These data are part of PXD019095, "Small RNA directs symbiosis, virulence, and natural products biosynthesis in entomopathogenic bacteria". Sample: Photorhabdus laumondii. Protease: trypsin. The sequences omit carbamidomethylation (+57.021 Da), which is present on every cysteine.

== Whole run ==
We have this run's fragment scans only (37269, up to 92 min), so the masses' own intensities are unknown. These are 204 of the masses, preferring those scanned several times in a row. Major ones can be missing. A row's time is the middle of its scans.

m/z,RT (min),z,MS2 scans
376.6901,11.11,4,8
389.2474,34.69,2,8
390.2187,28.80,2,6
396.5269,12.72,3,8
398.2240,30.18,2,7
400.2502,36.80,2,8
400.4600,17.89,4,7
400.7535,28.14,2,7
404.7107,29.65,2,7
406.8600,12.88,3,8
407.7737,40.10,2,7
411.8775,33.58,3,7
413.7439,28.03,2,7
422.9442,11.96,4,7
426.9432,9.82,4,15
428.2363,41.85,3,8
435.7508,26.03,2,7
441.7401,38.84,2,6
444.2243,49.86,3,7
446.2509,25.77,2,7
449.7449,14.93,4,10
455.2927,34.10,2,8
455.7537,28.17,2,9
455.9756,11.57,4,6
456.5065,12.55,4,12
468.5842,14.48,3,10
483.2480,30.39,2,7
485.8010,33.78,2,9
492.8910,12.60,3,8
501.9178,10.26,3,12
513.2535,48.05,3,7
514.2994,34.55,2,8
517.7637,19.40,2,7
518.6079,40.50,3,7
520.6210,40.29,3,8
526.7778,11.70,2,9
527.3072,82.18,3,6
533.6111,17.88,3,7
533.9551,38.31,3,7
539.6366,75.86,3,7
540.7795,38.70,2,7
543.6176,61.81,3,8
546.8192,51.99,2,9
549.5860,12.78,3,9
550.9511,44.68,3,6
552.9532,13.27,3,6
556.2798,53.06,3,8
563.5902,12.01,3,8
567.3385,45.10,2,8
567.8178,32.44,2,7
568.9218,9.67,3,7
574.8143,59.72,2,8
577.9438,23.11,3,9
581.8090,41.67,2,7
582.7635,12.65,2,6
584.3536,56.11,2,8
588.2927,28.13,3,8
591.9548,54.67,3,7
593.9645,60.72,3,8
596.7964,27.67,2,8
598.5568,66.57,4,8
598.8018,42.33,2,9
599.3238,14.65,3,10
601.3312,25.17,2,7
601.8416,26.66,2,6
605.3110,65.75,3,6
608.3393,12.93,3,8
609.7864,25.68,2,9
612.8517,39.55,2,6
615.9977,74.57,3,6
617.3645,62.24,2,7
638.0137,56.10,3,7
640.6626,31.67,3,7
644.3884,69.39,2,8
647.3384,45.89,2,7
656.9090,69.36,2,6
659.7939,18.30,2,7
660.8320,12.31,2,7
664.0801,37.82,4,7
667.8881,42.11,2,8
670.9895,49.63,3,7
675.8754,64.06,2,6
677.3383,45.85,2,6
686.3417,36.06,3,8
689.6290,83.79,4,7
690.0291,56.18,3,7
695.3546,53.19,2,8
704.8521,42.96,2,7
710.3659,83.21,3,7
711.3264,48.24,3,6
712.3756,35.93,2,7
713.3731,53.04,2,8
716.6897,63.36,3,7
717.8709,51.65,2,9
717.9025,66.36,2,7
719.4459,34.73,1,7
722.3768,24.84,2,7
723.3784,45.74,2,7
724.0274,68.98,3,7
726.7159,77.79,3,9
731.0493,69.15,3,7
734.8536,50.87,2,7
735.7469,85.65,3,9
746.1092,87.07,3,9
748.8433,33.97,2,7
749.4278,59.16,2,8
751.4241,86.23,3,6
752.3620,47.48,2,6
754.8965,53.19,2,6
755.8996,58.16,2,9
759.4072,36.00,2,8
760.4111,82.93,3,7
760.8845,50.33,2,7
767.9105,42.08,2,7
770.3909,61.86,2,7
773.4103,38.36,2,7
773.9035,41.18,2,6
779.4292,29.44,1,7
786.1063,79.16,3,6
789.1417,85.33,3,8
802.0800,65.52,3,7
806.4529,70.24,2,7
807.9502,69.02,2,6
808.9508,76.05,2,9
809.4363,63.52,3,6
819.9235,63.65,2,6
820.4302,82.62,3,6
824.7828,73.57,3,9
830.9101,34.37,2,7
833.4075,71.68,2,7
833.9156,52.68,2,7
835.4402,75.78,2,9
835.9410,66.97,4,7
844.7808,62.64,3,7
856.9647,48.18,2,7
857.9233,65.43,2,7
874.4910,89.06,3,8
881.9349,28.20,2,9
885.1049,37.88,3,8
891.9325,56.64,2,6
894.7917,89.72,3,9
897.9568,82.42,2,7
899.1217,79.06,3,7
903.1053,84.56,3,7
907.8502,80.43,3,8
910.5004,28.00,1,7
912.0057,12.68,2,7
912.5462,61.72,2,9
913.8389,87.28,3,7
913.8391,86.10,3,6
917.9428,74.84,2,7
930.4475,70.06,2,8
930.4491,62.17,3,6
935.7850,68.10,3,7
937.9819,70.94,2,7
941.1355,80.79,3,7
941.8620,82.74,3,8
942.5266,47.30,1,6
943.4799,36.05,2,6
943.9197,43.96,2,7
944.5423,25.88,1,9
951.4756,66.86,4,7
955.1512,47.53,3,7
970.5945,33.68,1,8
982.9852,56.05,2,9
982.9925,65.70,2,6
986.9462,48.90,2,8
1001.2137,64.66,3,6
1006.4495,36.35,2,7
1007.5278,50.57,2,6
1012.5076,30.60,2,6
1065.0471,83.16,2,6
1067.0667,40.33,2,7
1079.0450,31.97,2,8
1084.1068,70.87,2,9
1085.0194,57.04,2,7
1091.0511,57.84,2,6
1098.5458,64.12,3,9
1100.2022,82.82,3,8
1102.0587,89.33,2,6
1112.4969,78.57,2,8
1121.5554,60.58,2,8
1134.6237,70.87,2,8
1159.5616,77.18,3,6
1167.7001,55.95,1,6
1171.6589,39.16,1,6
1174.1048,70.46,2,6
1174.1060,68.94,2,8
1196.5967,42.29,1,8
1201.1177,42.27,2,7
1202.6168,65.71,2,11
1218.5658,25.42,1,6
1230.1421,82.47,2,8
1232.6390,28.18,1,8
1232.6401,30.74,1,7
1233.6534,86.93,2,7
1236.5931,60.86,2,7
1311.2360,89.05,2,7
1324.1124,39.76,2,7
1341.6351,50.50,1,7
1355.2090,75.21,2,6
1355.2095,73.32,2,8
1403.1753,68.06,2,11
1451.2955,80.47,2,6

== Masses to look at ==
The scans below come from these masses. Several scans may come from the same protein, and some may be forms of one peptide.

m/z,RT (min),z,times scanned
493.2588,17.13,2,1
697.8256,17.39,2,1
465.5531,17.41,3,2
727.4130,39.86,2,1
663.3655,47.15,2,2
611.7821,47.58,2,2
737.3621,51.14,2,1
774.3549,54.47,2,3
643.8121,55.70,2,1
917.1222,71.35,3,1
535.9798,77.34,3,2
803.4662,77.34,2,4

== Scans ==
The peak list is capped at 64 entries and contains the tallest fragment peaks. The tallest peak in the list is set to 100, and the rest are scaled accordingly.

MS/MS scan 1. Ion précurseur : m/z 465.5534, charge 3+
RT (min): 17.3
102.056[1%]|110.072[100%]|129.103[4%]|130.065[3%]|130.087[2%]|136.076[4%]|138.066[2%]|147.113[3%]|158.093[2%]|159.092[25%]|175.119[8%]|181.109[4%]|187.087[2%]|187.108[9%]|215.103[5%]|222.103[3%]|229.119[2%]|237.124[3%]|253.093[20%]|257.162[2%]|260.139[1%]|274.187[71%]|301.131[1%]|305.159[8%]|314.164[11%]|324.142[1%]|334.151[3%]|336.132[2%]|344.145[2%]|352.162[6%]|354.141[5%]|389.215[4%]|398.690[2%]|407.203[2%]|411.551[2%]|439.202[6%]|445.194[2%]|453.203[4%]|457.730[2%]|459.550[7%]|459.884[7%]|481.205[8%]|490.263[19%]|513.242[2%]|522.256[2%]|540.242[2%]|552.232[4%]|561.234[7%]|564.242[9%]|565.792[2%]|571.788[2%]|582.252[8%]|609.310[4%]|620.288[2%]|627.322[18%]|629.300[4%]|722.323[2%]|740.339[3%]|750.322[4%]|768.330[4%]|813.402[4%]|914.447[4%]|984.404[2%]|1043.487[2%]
Interpreted peaks: {"175.119": "y1 +R", "274.187": "y2 +V", "389.215": "y3 +D", "490.263": "y4 +T", "627.322": "y5 +H", "314.164": "y5^2", "813.402": "y6 +W", "407.203": "y6^2", "914.447": "y7 +T", "457.730": "y7^2", "1043.487": "y8 +E", "571.788": "y9^2 +V", "629.300": "y10^2 +D", "253.093": "b2 +HD", "352.162": "b3 +V", "481.205": "b4 +E", "582.252": "b5 +T", "768.330": "b6 +W", "453.203": "b7^2 +H", "561.234": "b9^2 +TD", "158.093": "y1-NH3", "257.162": "y2-NH3", "237.124": "y4-NH3^2", "609.310": "y5-H2O", "305.159": "y5-H2O^2", "398.690": "y6-NH3^2", "513.242": "y8-H2O^2", "620.288": "y10-H2O^2", "334.151": "b3-H2O", "564.242": "b5-H2O", "750.322": "b6-H2O", "552.232": "b9-H2O^2", "740.339": "a6", "459.550": "precursor-H2O^3", "187.108": "int. DV-CO", "215.103": "int. DV", "229.119": "int. VE", "324.142": "int. WH", "336.132": "int. HTD-H2O", "344.145": "int. DVE", "354.141": "int. HTD", "445.194": "int. DVET", "102.056": "imm E", "110.072": "imm H", "159.092": "imm W", "459.884": "precursor-H2O^3 13C"}
Sequence: HDVETWHTDVR [very strong, 99%]
From: oligopeptidase A (prlC, A0A6L9JNL0)

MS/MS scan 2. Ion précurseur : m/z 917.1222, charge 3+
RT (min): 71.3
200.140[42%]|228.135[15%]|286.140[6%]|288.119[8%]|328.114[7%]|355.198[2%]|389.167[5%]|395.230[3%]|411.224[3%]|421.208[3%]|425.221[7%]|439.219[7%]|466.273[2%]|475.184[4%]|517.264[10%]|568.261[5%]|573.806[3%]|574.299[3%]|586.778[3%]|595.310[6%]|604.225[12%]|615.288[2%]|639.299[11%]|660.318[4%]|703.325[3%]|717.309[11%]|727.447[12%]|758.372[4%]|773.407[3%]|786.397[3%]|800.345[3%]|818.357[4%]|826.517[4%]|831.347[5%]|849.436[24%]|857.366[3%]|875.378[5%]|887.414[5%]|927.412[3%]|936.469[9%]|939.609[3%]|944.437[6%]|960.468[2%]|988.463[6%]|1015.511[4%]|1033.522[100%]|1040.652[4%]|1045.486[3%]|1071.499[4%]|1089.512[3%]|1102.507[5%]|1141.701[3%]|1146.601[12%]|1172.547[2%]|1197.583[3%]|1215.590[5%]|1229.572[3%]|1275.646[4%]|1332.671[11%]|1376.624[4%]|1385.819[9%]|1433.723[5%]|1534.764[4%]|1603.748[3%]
Interpreted peaks: none made
Sequence: unidentified
Several fragments fit a peptide of similar m/z: VADYPFTTLVPSLGVVR/2 at m/z 917.51, with b3 286.140, y7 727.447, y8 826.517, y9 939.609, y10 1040.652, y11 1141.701, y13 1385.819

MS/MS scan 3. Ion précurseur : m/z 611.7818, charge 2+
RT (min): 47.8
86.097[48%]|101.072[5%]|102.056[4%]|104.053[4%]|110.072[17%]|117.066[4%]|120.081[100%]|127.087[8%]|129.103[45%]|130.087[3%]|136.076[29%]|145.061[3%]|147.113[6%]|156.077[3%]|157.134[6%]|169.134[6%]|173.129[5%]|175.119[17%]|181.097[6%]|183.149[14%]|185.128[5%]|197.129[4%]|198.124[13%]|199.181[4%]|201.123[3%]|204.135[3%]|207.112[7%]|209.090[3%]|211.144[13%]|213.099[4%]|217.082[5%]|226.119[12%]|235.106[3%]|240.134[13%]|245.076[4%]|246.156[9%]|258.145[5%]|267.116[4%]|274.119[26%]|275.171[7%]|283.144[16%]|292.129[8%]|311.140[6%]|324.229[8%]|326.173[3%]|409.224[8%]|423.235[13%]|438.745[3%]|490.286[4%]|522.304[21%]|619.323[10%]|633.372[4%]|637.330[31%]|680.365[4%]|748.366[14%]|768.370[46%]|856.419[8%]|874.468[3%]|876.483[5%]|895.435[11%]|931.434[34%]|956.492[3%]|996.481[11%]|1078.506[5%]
Interpreted peaks: {"175.119": "y1 +R", "246.156": "y2 +A", "409.224": "y3 +Y", "522.304": "y4 +L", "637.330": "y5 +D", "768.370": "y6 +M", "931.434": "y7 +Y", "1078.506": "y8 +F", "145.061": "b2 +GS", "292.129": "b3 +F", "619.323": "y5-H2O", "274.119": "b3-H2O", "117.066": "a2", "207.112": "int. SF-CO", "235.106": "int. SF", "283.144": "int. FY-CO", "311.140": "int. FY", "86.097": "imm L/I", "104.053": "imm M", "120.081": "imm F", "136.076": "imm Y"}
Sequence: GSFYMDLYAR [very strong, 99%]
From: oligopeptidase A (prlC, A0A6L9JNL0)

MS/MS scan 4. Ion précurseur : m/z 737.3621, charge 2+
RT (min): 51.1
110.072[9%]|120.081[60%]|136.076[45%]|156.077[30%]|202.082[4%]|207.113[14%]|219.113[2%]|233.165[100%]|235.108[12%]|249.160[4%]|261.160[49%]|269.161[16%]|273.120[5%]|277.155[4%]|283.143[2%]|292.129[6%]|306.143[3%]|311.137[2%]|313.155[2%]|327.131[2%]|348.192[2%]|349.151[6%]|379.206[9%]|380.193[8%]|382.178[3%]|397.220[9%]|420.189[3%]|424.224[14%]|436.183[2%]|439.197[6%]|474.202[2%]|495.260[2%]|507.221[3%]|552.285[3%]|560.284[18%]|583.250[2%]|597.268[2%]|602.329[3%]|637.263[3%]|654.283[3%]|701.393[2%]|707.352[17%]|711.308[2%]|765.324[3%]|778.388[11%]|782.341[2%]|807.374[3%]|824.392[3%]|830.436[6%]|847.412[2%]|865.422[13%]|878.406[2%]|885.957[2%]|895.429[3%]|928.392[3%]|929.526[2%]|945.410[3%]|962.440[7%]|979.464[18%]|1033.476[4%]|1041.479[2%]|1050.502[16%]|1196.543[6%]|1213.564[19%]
Interpreted peaks: none made
Sequence: unassigned

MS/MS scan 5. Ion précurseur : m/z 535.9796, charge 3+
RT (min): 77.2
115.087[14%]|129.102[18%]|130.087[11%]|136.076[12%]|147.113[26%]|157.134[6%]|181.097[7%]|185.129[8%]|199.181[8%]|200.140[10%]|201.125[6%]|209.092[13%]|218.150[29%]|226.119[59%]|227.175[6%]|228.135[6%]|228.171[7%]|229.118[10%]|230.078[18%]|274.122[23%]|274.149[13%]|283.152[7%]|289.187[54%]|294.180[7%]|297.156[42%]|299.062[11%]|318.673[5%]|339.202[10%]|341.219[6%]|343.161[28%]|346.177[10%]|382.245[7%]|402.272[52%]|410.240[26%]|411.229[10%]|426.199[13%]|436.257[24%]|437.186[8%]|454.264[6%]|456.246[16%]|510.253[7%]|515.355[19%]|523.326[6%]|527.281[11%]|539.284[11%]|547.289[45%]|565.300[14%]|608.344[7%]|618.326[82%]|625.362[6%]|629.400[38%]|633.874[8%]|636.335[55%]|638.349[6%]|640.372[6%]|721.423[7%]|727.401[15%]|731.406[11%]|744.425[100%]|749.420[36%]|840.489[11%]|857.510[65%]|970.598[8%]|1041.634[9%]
Interpreted peaks: {"147.113": "y1 +K", "218.150": "y2 +A", "289.187": "y3 +A", "402.272": "y4 +L", "515.355": "y5 +L", "629.400": "y6 +N", "744.425": "y7 +D", "857.510": "y8 +L", "970.598": "y9 +L", "1041.634": "y10 +A", "633.874": "y12^2 +PQ", "565.300": "b5", "636.335": "b6 +A", "749.420": "b7 +L", "129.102": "y1-H2O", "130.087": "y1-NH3", "200.140": "y2-H2O", "201.125": "y2-NH3", "727.401": "y7-NH3", "840.489": "y8-NH3", "625.362": "y12-NH3^2", "209.092": "b2-H2O", "547.289": "b5-H2O", "618.326": "b6-H2O", "731.406": "b7-H2O", "608.344": "a6", "721.423": "a7", "157.134": "int. AL-CO", "185.129": "int. AL", "199.181": "int. LL-CO", "226.119": "int. PQ", "227.175": "int. LL", "228.135": "int. NL", "229.118": "int. LD", "230.078": "int. DN", "297.156": "int. PQA", "339.202": "int. LPQ", "341.219": "int. NLL", "343.161": "int. LDN", "410.240": "int. LPQA", "436.257": "int. PLPQ", "456.246": "int. LLDN", "523.326": "int. PQALL", "638.349": "int. PQALLD"}
Sequence: EPLPQALLDNLLAAK [very strong, 99%]
From: oligopeptidase A (prlC, A0A6L9JNL0)

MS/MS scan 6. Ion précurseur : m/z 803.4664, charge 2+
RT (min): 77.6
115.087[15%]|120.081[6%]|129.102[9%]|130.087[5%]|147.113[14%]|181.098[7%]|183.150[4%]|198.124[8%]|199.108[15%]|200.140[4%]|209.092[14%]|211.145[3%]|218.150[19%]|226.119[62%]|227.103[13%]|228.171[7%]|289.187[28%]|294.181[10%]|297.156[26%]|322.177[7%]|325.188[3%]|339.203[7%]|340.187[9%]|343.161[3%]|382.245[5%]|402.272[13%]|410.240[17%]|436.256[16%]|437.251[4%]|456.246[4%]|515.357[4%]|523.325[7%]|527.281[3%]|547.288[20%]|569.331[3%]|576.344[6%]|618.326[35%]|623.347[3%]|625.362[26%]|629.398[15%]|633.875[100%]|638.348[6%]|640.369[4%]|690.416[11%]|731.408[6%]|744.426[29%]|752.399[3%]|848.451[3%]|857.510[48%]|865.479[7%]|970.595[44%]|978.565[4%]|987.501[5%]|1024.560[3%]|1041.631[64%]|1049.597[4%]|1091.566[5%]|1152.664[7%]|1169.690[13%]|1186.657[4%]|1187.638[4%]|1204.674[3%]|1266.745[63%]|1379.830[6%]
The same neutral mass as scan 5, in a different charge state and at about the same time. The peaks in common include scan 5's y4, y5, y6, y7, y8, y9, y10 and y12^2.
Interpreted peaks: {"147.113": "y1 +K", "218.150": "y2 +A", "289.187": "y3 +A", "402.272": "y4 +L", "515.357": "y5 +L", "629.398": "y6 +N", "744.426": "y7 +D", "857.510": "y8 +L", "970.595": "y9 +L", "1041.631": "y10 +A", "1169.690": "y11 +Q", "1266.745": "y12 +P", "633.875": "y12^2", "1379.830": "y13 +L", "690.416": "y13^2", "227.103": "b2 +EP", "340.187": "b3 +L", "1091.566": "b10", "129.102": "y1-H2O", "130.087": "y1-NH3", "200.140": "y2-H2O", "1152.664": "y11-NH3", "576.344": "y11-H2O^2", "625.362": "y12-NH3^2", "209.092": "b2-H2O", "322.177": "b3-H2O", "547.288": "b5-H2O", "618.326": "b6-H2O", "731.408": "b7-H2O", "1186.657": "b11-H2O", "1187.638": "b11-NH3", "199.108": "a2", "183.150": "int. PL-CO", "198.124": "int. PQ-CO", "211.145": "int. PL", "226.119": "int. PQ", "297.156": "int. PQA", "339.203": "int. LPQ", "343.161": "int. LDN", "410.240": "int. LPQA", "436.256": "int. PLPQ", "456.246": "int. LLDN", "523.325": "int. PQALL", "638.348": "int. PQALLD"}
Sequence: EPLPQALLDNLLAAK [very strong, 99%]
From: oligopeptidase A (prlC, A0A6L9JNL0)

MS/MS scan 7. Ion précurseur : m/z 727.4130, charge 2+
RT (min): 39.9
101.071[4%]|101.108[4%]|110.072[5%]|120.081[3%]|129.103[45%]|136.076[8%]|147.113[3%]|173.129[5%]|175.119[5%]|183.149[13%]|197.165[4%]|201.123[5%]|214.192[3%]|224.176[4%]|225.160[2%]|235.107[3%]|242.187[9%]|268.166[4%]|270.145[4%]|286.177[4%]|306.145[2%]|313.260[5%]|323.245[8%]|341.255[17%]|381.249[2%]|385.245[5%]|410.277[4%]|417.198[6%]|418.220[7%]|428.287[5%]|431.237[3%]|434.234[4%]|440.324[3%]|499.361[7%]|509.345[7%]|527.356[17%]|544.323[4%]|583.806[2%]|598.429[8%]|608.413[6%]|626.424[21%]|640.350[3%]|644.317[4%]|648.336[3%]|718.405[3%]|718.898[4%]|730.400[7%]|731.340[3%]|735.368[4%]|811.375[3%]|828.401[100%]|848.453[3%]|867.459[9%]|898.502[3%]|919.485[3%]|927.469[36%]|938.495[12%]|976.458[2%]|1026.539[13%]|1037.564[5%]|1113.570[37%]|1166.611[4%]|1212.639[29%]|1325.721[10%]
Interpreted peaks: {"175.119": "y1 +R", "418.220": "y3 +WG", "644.317": "y5 +PE", "828.401": "y7 +PS", "927.469": "y8 +V", "1026.539": "y9 +V", "1113.570": "y10 +S", "1212.639": "y11 +V", "1325.721": "y12 +L", "242.187": "b2 +KL", "341.255": "b3 +V", "428.287": "b4 +S", "527.356": "b5 +V", "626.424": "b6 +V", "640.350": "b12^2", "811.375": "y7-NH3", "224.176": "b2-H2O", "225.160": "b2-NH3", "323.245": "b3-H2O", "410.277": "b4-H2O", "509.345": "b5-H2O", "608.413": "b6-H2O", "101.108": "a1", "214.192": "a2", "313.260": "a3", "499.361": "a5", "598.429": "a6", "718.405": "precursor-H2O^2", "718.898": "precursor-NH3^2", "268.166": "int. VSV-H2O", "286.177": "int. VSV", "385.245": "int. VSVV"}
Sequence: KLVSVVPSPEWGR [very strong, 99%]
From: oligopeptidase A (prlC, A0A6L9JNL0)

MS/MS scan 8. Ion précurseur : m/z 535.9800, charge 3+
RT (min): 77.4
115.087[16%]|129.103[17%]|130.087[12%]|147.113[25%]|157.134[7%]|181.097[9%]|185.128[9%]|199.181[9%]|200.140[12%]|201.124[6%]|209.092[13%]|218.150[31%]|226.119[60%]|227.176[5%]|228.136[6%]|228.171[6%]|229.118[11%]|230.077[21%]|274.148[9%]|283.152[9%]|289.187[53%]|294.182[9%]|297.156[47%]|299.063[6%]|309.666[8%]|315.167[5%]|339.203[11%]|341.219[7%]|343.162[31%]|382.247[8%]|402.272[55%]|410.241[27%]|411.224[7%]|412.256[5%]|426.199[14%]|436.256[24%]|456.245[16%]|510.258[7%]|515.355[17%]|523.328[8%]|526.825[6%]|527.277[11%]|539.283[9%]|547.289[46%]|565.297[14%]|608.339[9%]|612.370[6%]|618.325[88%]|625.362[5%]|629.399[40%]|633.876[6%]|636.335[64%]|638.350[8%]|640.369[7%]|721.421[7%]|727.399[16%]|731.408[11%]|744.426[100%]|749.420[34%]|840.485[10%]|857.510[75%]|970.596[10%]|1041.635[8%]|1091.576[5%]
The same neutral mass as scan 6, at another charge and at about the same time. The peaks in common include scan 6's y4, y5, y6, y7, y8, y9, y10 and y12^2.
Interpreted peaks: {"147.113": "y1 +K", "218.150": "y2 +A", "289.187": "y3 +A", "402.272": "y4 +L", "515.355": "y5 +L", "629.399": "y6 +N", "744.426": "y7 +D", "857.510": "y8 +L", "970.596": "y9 +L", "1041.635": "y10 +A", "633.876": "y12^2 +PQ", "565.297": "b5", "636.335": "b6 +A", "749.420": "b7 +L", "1091.576": "b10 +LDN", "129.103": "y1-H2O", "130.087": "y1-NH3", "200.140": "y2-H2O", "201.124": "y2-NH3", "612.370": "y6-NH3", "727.399": "y7-NH3", "840.485": "y8-NH3", "625.362": "y12-NH3^2", "209.092": "b2-H2O", "547.289": "b5-H2O", "618.325": "b6-H2O", "731.408": "b7-H2O", "608.339": "a6", "721.421": "a7", "157.134": "int. AL-CO", "185.128": "int. AL", "199.181": "int. LL-CO", "226.119": "int. PQ", "227.176": "int. LL", "228.136": "int. NL", "229.118": "int. LD", "230.077": "int. DN", "297.156": "int. PQA", "339.203": "int. LPQ", "341.219": "int. NLL", "343.162": "int. LDN", "410.241": "int. LPQA", "412.256": "int. NLLA", "436.256": "int. PLPQ", "456.245": "int. LLDN", "523.328": "int. PQALL", "638.350": "int. PQALLD"}
Sequence: EPLPQALLDNLLAAK [very strong, 99%]
From: oligopeptidase A (prlC, A0A6L9JNL0)

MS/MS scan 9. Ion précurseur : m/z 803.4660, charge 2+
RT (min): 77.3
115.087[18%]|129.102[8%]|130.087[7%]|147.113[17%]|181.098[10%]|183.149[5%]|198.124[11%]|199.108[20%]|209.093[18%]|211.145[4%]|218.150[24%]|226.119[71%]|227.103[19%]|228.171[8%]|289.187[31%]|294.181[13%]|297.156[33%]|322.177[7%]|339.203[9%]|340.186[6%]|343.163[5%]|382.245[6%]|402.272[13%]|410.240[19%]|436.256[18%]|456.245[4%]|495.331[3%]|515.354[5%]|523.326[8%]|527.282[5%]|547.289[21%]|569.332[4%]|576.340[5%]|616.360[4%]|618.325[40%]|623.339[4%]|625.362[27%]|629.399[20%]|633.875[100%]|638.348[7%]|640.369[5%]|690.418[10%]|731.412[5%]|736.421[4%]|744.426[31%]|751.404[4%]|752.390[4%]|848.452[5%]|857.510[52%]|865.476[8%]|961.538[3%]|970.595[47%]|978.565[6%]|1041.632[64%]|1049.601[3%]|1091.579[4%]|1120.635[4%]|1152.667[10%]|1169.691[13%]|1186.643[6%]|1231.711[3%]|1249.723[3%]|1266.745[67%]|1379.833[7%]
The same neutral mass as scan 5, at another charge and at about the same time. Recurring here: scan 5's y4, y5, y6, y7, y8, y9, y10 and y12^2.
Interpreted peaks: {"147.113": "y1 +K", "218.150": "y2 +A", "289.187": "y3 +A", "402.272": "y4 +L", "515.354": "y5 +L", "629.399": "y6 +N", "744.426": "y7 +D", "857.510": "y8 +L", "970.595": "y9 +L", "1041.632": "y10 +A", "1169.691": "y11 +Q", "1266.745": "y12 +P", "633.875": "y12^2", "1379.833": "y13 +L", "690.418": "y13^2", "227.103": "b2 +EP", "340.186": "b3 +L", "1091.579": "b10", "129.102": "y1-H2O", "130.087": "y1-NH3", "1152.667": "y11-NH3", "576.340": "y11-H2O^2", "1249.723": "y12-NH3", "625.362": "y12-NH3^2", "209.093": "b2-H2O", "322.177": "b3-H2O", "547.289": "b5-H2O", "618.325": "b6-H2O", "731.412": "b7-H2O", "1186.643": "b11-H2O", "199.108": "a2", "183.149": "int. PL-CO", "198.124": "int. PQ-CO", "211.145": "int. PL", "226.119": "int. PQ", "297.156": "int. PQA", "339.203": "int. LPQ", "343.163": "int. LDN", "410.240": "int. LPQA", "436.256": "int. PLPQ", "456.245": "int. LLDN", "523.326": "int. PQALL", "638.348": "int. PQALLD"}
Sequence: EPLPQALLDNLLAAK [very strong, 99%]
From: oligopeptidase A (prlC, A0A6L9JNL0)

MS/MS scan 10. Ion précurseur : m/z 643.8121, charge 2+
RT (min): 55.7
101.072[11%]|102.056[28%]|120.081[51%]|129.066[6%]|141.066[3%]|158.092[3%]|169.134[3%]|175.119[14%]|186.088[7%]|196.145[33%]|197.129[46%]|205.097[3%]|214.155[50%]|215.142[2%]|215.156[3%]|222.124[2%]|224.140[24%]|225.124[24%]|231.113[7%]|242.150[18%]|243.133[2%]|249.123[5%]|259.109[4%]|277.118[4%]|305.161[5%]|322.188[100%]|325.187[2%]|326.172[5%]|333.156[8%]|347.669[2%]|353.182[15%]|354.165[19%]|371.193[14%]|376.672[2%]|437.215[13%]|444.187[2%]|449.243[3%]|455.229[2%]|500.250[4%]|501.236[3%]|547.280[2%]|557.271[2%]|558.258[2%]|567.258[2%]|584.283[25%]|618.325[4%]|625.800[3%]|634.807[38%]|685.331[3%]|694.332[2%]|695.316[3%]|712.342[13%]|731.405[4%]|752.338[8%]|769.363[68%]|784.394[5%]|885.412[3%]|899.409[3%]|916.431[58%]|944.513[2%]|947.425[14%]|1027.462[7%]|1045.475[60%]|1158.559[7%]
Interpreted peaks: {"175.119": "y1 +R", "322.188": "y2 +F", "437.215": "y3 +D", "584.283": "y4 +F", "712.342": "y5 +Q", "769.363": "y6 +G", "916.431": "y7 +F", "1045.475": "y8 +E", "1158.559": "y9 +L", "242.150": "b2 +QL", "371.193": "b3 +E", "158.092": "y1-NH3", "305.161": "y2-NH3", "567.258": "y4-NH3", "694.332": "y5-H2O", "695.316": "y5-NH3", "347.669": "y5-H2O^2", "752.338": "y6-NH3", "376.672": "y6-NH3^2", "899.409": "y7-NH3", "1027.462": "y8-H2O", "224.140": "b2-H2O", "225.124": "b2-NH3", "353.182": "b3-H2O", "354.165": "b3-NH3", "500.250": "b4-H2O", "501.236": "b4-NH3", "557.271": "b5-H2O", "558.258": "b5-NH3", "685.331": "b6-H2O", "947.425": "b8-H2O", "101.072": "a1", "214.155": "a2", "634.807": "precursor-H2O^2", "186.088": "int. GQ", "205.097": "int. FG", "215.142": "int. LE-CO", "243.133": "int. LE", "249.123": "int. EF-CO", "259.109": "int. EF-H2O", "277.118": "int. EF", "333.156": "int. FGQ", "102.056": "imm E", "120.081": "imm F", "215.156": "a2 13C"}
Sequence: QLEFGQFDFR [very strong, 99%]
From: oligopeptidase A (prlC, A0A6L9JNL0)

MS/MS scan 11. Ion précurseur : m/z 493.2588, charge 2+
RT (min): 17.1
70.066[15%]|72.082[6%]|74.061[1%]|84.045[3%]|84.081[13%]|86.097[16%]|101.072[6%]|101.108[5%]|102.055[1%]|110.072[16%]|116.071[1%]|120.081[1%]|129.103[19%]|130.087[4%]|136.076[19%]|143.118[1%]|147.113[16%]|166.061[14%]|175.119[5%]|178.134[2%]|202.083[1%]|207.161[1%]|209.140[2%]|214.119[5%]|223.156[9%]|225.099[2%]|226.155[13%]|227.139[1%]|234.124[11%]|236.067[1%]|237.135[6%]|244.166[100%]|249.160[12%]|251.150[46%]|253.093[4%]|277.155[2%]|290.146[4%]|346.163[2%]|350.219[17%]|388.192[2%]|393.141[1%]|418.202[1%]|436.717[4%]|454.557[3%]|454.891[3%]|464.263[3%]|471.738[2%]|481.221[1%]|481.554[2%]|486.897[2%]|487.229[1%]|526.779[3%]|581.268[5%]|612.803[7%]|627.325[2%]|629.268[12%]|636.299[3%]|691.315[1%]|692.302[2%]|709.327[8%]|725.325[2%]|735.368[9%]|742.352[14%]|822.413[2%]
Interpreted peaks: {"147.113": "y1 +K", "244.166": "y2 +P", "636.299": "y5 +NYD", "735.368": "y6 +V", "436.717": "y7^2 +H", "251.150": "b2 +LH", "350.219": "b3 +V", "464.263": "b4 +N", "627.325": "b5 +Y", "742.352": "b6 +D", "129.103": "y1-H2O", "130.087": "y1-NH3", "226.155": "y2-H2O", "227.139": "y2-NH3", "725.325": "b6-NH3", "223.156": "a2", "209.140": "int. HV-CO", "214.119": "int. VN", "237.135": "int. HV", "393.141": "int. NYD", "70.066": "imm P", "72.082": "imm V", "84.081": "imm K-NH3", "86.097": "imm L/I", "101.108": "imm K", "110.072": "imm H", "136.076": "imm Y"}
Sequence: LHVNYDPK [very strong, 99%]
From: oligopeptidase A (prlC, A0A6L9JNL0)

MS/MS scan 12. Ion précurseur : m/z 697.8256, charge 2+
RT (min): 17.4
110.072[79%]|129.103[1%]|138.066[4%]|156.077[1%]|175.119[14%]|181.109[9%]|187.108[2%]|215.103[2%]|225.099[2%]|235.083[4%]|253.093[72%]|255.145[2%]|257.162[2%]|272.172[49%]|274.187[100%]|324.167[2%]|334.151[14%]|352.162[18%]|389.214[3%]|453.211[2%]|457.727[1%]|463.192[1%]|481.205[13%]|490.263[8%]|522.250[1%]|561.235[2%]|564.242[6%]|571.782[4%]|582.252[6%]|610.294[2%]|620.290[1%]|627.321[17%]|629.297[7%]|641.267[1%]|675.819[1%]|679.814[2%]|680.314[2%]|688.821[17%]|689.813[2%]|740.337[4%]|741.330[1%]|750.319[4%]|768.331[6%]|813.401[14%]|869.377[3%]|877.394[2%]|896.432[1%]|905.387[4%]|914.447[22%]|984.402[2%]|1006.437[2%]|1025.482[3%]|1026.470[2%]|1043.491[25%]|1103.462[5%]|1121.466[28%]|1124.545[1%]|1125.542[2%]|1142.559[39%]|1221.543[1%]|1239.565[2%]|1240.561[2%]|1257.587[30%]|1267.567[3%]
The same neutral mass as scan 1, in a different charge state and at about the same time. Shared peaks include scan 1's y4, y5, y6, y7, y7^2, y8, y9^2 and y10^2.
Interpreted peaks: {"175.119": "y1 +R", "274.187": "y2 +V", "389.214": "y3 +D", "490.263": "y4 +T", "627.321": "y5 +H", "813.401": "y6 +W", "914.447": "y7 +T", "457.727": "y7^2", "1043.491": "y8 +E", "522.250": "y8^2", "1142.559": "y9 +V", "571.782": "y9^2", "1257.587": "y10 +D", "629.297": "y10^2", "253.093": "b2 +HD", "352.162": "b3 +V", "481.205": "b4 +E", "582.252": "b5 +T", "768.331": "b6 +W", "905.387": "b7 +H", "1006.437": "b8 +T", "1121.466": "b9 +D", "561.235": "b9^2", "257.162": "y2-NH3", "610.294": "y5-NH3", "896.432": "y7-H2O", "1025.482": "y8-H2O", "1026.470": "y8-NH3", "1124.545": "y9-H2O", "1125.542": "y9-NH3", "1239.565": "y10-H2O", "1240.561": "y10-NH3", "620.290": "y10-H2O^2", "235.083": "b2-H2O", "334.151": "b3-H2O", "463.192": "b4-H2O", "564.242": "b5-H2O", "750.319": "b6-H2O", "1103.462": "b9-H2O", "225.099": "a2", "324.167": "a3", "453.211": "a4", "740.337": "a6", "877.394": "a7", "688.821": "precursor-H2O^2", "187.108": "int. DV-CO", "215.103": "int. DV", "110.072": "imm H", "741.330": "a6 13C"}
Sequence: HDVETWHTDVR [very strong, 99%]
From: oligopeptidase A (prlC, A0A6L9JNL0)

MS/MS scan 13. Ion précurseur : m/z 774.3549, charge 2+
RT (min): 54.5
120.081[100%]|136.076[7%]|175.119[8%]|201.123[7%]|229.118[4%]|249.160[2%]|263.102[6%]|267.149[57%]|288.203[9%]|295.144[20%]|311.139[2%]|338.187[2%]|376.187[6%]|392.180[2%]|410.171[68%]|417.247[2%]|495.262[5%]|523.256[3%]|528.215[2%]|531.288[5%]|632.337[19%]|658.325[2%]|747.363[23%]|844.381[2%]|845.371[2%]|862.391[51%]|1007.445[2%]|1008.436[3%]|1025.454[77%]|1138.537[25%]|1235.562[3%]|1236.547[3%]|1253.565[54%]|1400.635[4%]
Interpreted peaks: {"175.119": "y1 +R", "288.203": "y2 +L", "417.247": "y3 +E", "531.288": "y4 +N", "632.337": "y5 +T", "747.363": "y6 +D", "862.391": "y7 +D", "1025.454": "y8 +Y", "1138.537": "y9 +L", "1253.565": "y10 +D", "1400.635": "y11 +F", "295.144": "b2 +FF", "410.171": "b3 +D", "523.256": "b4 +L", "844.381": "y7-H2O", "845.371": "y7-NH3", "1007.445": "y8-H2O", "1008.436": "y8-NH3", "1235.562": "y10-H2O", "1236.547": "y10-NH3", "267.149": "a2", "495.262": "a4", "201.123": "int. DL-CO", "229.118": "int. DL", "263.102": "int. FD", "376.187": "int. FDL", "392.180": "int. DLY", "120.081": "imm F", "136.076": "imm Y"}
Sequence: FFDLYDDTNELR [very strong, 99%]
From: oligopeptidase A (prlC, A0A6L9JNL0)

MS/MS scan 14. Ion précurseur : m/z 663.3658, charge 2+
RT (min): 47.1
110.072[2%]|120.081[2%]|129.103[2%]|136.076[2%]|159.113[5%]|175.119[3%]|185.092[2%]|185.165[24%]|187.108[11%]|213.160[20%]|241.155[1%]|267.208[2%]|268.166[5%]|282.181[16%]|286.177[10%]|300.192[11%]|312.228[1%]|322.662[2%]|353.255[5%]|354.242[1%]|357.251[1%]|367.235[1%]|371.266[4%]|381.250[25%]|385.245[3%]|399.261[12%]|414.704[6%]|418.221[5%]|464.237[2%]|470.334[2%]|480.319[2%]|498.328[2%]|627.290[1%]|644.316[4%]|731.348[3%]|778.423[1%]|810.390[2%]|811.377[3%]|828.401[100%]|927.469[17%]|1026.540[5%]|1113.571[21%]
Compared with scan 7, the neutral mass is about 128.09 Da lighter. Shared peaks include scan 7's y1, y3, y5, y7, y8, y9 and y10. Moved by the same mass: scan 7's b3 to 213.160 (b2 here), b4 to 300.192 (b3 here), b5 to 399.261 (b4 here), b6 to 498.328 (b5 here).
Interpreted peaks: {"175.119": "y1 +R", "418.221": "y3 +WG", "644.316": "y5 +PE", "731.348": "y6 +S", "828.401": "y7 +P", "414.704": "y7^2", "927.469": "y8 +V", "464.237": "y8^2", "1026.540": "y9 +V", "1113.571": "y10 +S", "213.160": "b2 +LV", "300.192": "b3 +S", "399.261": "b4 +V", "498.328": "b5 +V", "627.290": "y5-NH3", "810.390": "y7-H2O", "811.377": "y7-NH3", "282.181": "b3-H2O", "381.250": "b4-H2O", "480.319": "b5-H2O", "185.165": "a2", "371.266": "a4", "470.334": "a5", "159.113": "int. VS-CO", "185.092": "int. PS", "187.108": "int. VS", "268.166": "int. VSV-H2O", "286.177": "int. VSV", "385.245": "int. VSVV"}
Sequence: LVSVVPSPEWGR [very strong, 99%]
From: oligopeptidase A (prlC, A0A6L9JNL0)

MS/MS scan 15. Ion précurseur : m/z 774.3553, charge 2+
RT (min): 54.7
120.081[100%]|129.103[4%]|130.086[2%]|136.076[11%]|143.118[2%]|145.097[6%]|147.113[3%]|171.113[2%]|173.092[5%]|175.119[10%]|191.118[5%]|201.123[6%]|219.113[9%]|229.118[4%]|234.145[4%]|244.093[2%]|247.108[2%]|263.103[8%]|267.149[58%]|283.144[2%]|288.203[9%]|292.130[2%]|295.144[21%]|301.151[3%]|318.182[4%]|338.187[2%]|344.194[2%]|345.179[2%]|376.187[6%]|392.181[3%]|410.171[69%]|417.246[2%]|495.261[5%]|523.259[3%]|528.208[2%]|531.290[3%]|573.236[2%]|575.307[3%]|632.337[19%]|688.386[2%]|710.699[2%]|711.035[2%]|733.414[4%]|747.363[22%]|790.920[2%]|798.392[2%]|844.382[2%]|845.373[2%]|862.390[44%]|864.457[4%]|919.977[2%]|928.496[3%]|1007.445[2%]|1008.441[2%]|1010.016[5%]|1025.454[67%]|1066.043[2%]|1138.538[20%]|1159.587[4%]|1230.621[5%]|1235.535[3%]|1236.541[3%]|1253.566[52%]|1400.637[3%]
The same precursor as scan 13 and at about the same time. Shared peaks include that scan's y4, y5, y6, y7, y8, y9, y10 and y11.
Interpreted peaks: {"175.119": "y1 +R", "288.203": "y2 +L", "417.246": "y3 +E", "531.290": "y4 +N", "632.337": "y5 +T", "747.363": "y6 +D", "862.390": "y7 +D", "1025.454": "y8 +Y", "1138.538": "y9 +L", "1253.566": "y10 +D", "1400.637": "y11 +F", "295.144": "b2 +FF", "410.171": "b3 +D", "523.259": "b4 +L", "844.382": "y7-H2O", "845.373": "y7-NH3", "1007.445": "y8-H2O", "1236.541": "y10-NH3", "267.149": "a2", "495.261": "a4", "201.123": "int. DL-CO", "229.118": "int. DL", "244.093": "int. NE", "263.103": "int. FD", "376.187": "int. FDL", "392.181": "int. DLY", "120.081": "imm F", "136.076": "imm Y"}
Sequence: FFDLYDDTNELR [very strong, 99%]
From: oligopeptidase A (prlC, A0A6L9JNL0)

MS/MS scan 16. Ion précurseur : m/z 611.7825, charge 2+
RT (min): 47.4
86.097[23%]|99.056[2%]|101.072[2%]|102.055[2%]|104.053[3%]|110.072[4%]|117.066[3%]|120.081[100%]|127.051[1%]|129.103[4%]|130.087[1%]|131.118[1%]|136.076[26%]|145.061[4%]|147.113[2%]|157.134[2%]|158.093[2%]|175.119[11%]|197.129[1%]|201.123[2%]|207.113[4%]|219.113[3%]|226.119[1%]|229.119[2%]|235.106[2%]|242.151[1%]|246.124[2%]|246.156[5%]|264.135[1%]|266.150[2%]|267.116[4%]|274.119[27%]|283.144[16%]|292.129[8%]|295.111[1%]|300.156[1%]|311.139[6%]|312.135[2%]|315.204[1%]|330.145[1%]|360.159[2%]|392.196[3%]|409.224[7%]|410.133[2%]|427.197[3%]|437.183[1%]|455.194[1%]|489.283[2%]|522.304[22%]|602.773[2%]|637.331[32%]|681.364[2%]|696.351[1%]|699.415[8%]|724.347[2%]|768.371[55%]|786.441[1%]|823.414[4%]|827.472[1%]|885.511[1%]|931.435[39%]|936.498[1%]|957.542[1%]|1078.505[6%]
Same precursor as scan 3 and at about the same time. Recurring here: scan 3's y1, y2, y3, y4, y5, y6, y7 and y8.
Interpreted peaks: {"175.119": "y1 +R", "246.156": "y2 +A", "409.224": "y3 +Y", "522.304": "y4 +L", "637.331": "y5 +D", "768.371": "y6 +M", "931.435": "y7 +Y", "1078.505": "y8 +F", "145.061": "b2 +GS", "292.129": "b3 +F", "455.194": "b4 +Y", "158.093": "y1-NH3", "392.196": "y3-NH3", "127.051": "b2-H2O", "274.119": "b3-H2O", "437.183": "b4-H2O", "117.066": "a2", "264.135": "a3", "427.197": "a4", "602.773": "precursor-H2O^2", "201.123": "int. DL-CO", "207.113": "int. SF-CO", "229.119": "int. DL", "235.106": "int. SF", "267.116": "int. YM-CO", "283.144": "int. FY-CO", "295.111": "int. YM", "311.139": "int. FY", "360.159": "int. MDL", "410.133": "int. YMD", "86.097": "imm L/I", "104.053": "imm M", "120.081": "imm F", "136.076": "imm Y"}
Sequence: GSFYMDLYAR [very strong, 99%]
From: oligopeptidase A (prlC, A0A6L9JNL0)
Likely also present: MAIHGDVVLAQPLSLNR/3 at m/z 612.01, with y4 489.283, y6 699.415, b7 724.347, b8 823.414, y7 827.472, b9 936.498

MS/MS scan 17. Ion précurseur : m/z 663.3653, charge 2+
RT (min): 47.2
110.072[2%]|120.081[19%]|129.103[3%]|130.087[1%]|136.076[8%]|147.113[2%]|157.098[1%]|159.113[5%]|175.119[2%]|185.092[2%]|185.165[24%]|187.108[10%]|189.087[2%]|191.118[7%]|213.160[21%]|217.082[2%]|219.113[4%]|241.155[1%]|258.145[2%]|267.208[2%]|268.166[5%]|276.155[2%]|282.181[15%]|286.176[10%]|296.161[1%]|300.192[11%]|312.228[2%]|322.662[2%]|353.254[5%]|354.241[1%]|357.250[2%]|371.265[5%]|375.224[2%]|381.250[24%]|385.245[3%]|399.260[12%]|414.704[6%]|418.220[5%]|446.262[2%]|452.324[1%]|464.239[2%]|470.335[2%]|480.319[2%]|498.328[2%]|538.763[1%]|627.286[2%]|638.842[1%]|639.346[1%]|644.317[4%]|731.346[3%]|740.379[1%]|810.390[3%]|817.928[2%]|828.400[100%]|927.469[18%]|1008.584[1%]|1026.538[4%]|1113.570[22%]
Same precursor as scan 14 and at about the same time. Recurring here: scan 14's y5, y6, y7, y7^2, y8, y8^2, y9 and y10.
Interpreted peaks: {"175.119": "y1 +R", "418.220": "y3 +WG", "644.317": "y5 +PE", "731.346": "y6 +S", "828.400": "y7 +P", "414.704": "y7^2", "927.469": "y8 +V", "464.239": "y8^2", "1026.538": "y9 +V", "1113.570": "y10 +S", "213.160": "b2 +LV", "300.192": "b3 +S", "399.260": "b4 +V", "498.328": "b5 +V", "627.286": "y5-NH3", "810.390": "y7-H2O", "282.181": "b3-H2O", "381.250": "b4-H2O", "480.319": "b5-H2O", "185.165": "a2", "371.265": "a4", "470.335": "a5", "157.098": "int. PS-CO", "159.113": "int. VS-CO", "185.092": "int. PS", "187.108": "int. VS", "268.166": "int. VSV-H2O", "286.176": "int. VSV", "385.245": "int. VSVV"}
Sequence: LVSVVPSPEWGR [very strong, 99%]
From: oligopeptidase A (prlC, A0A6L9JNL0)

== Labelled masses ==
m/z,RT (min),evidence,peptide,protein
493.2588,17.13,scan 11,LHVNYDPK,prlC
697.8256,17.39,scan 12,HDVETWHTDVR,prlC
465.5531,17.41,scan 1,HDVETWHTDVR,prlC
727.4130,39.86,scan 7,KLVSVVPSPEWGR,prlC
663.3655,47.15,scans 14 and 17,LVSVVPSPEWGR,prlC
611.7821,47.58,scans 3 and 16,GSFYMDLYAR,prlC
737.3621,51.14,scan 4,no label,-
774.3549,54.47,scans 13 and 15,FFDLYDDTNELR,prlC
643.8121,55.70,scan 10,QLEFGQFDFR,prlC
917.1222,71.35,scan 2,no label,-
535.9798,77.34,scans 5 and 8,EPLPQALLDNLLAAK,prlC
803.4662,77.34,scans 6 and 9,EPLPQALLDNLLAAK,prlC

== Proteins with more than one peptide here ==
- Scans 1, 3, 5, 6, 7, 8, 9, 10, 11, 12, 13, 14, 15, 16 and 17: 8 peptides of oligopeptidase A (prlC, A0A6L9JNL0). These scans cover residues 382-414, 526-540, 551-568 and 582-594 of its 680 residues.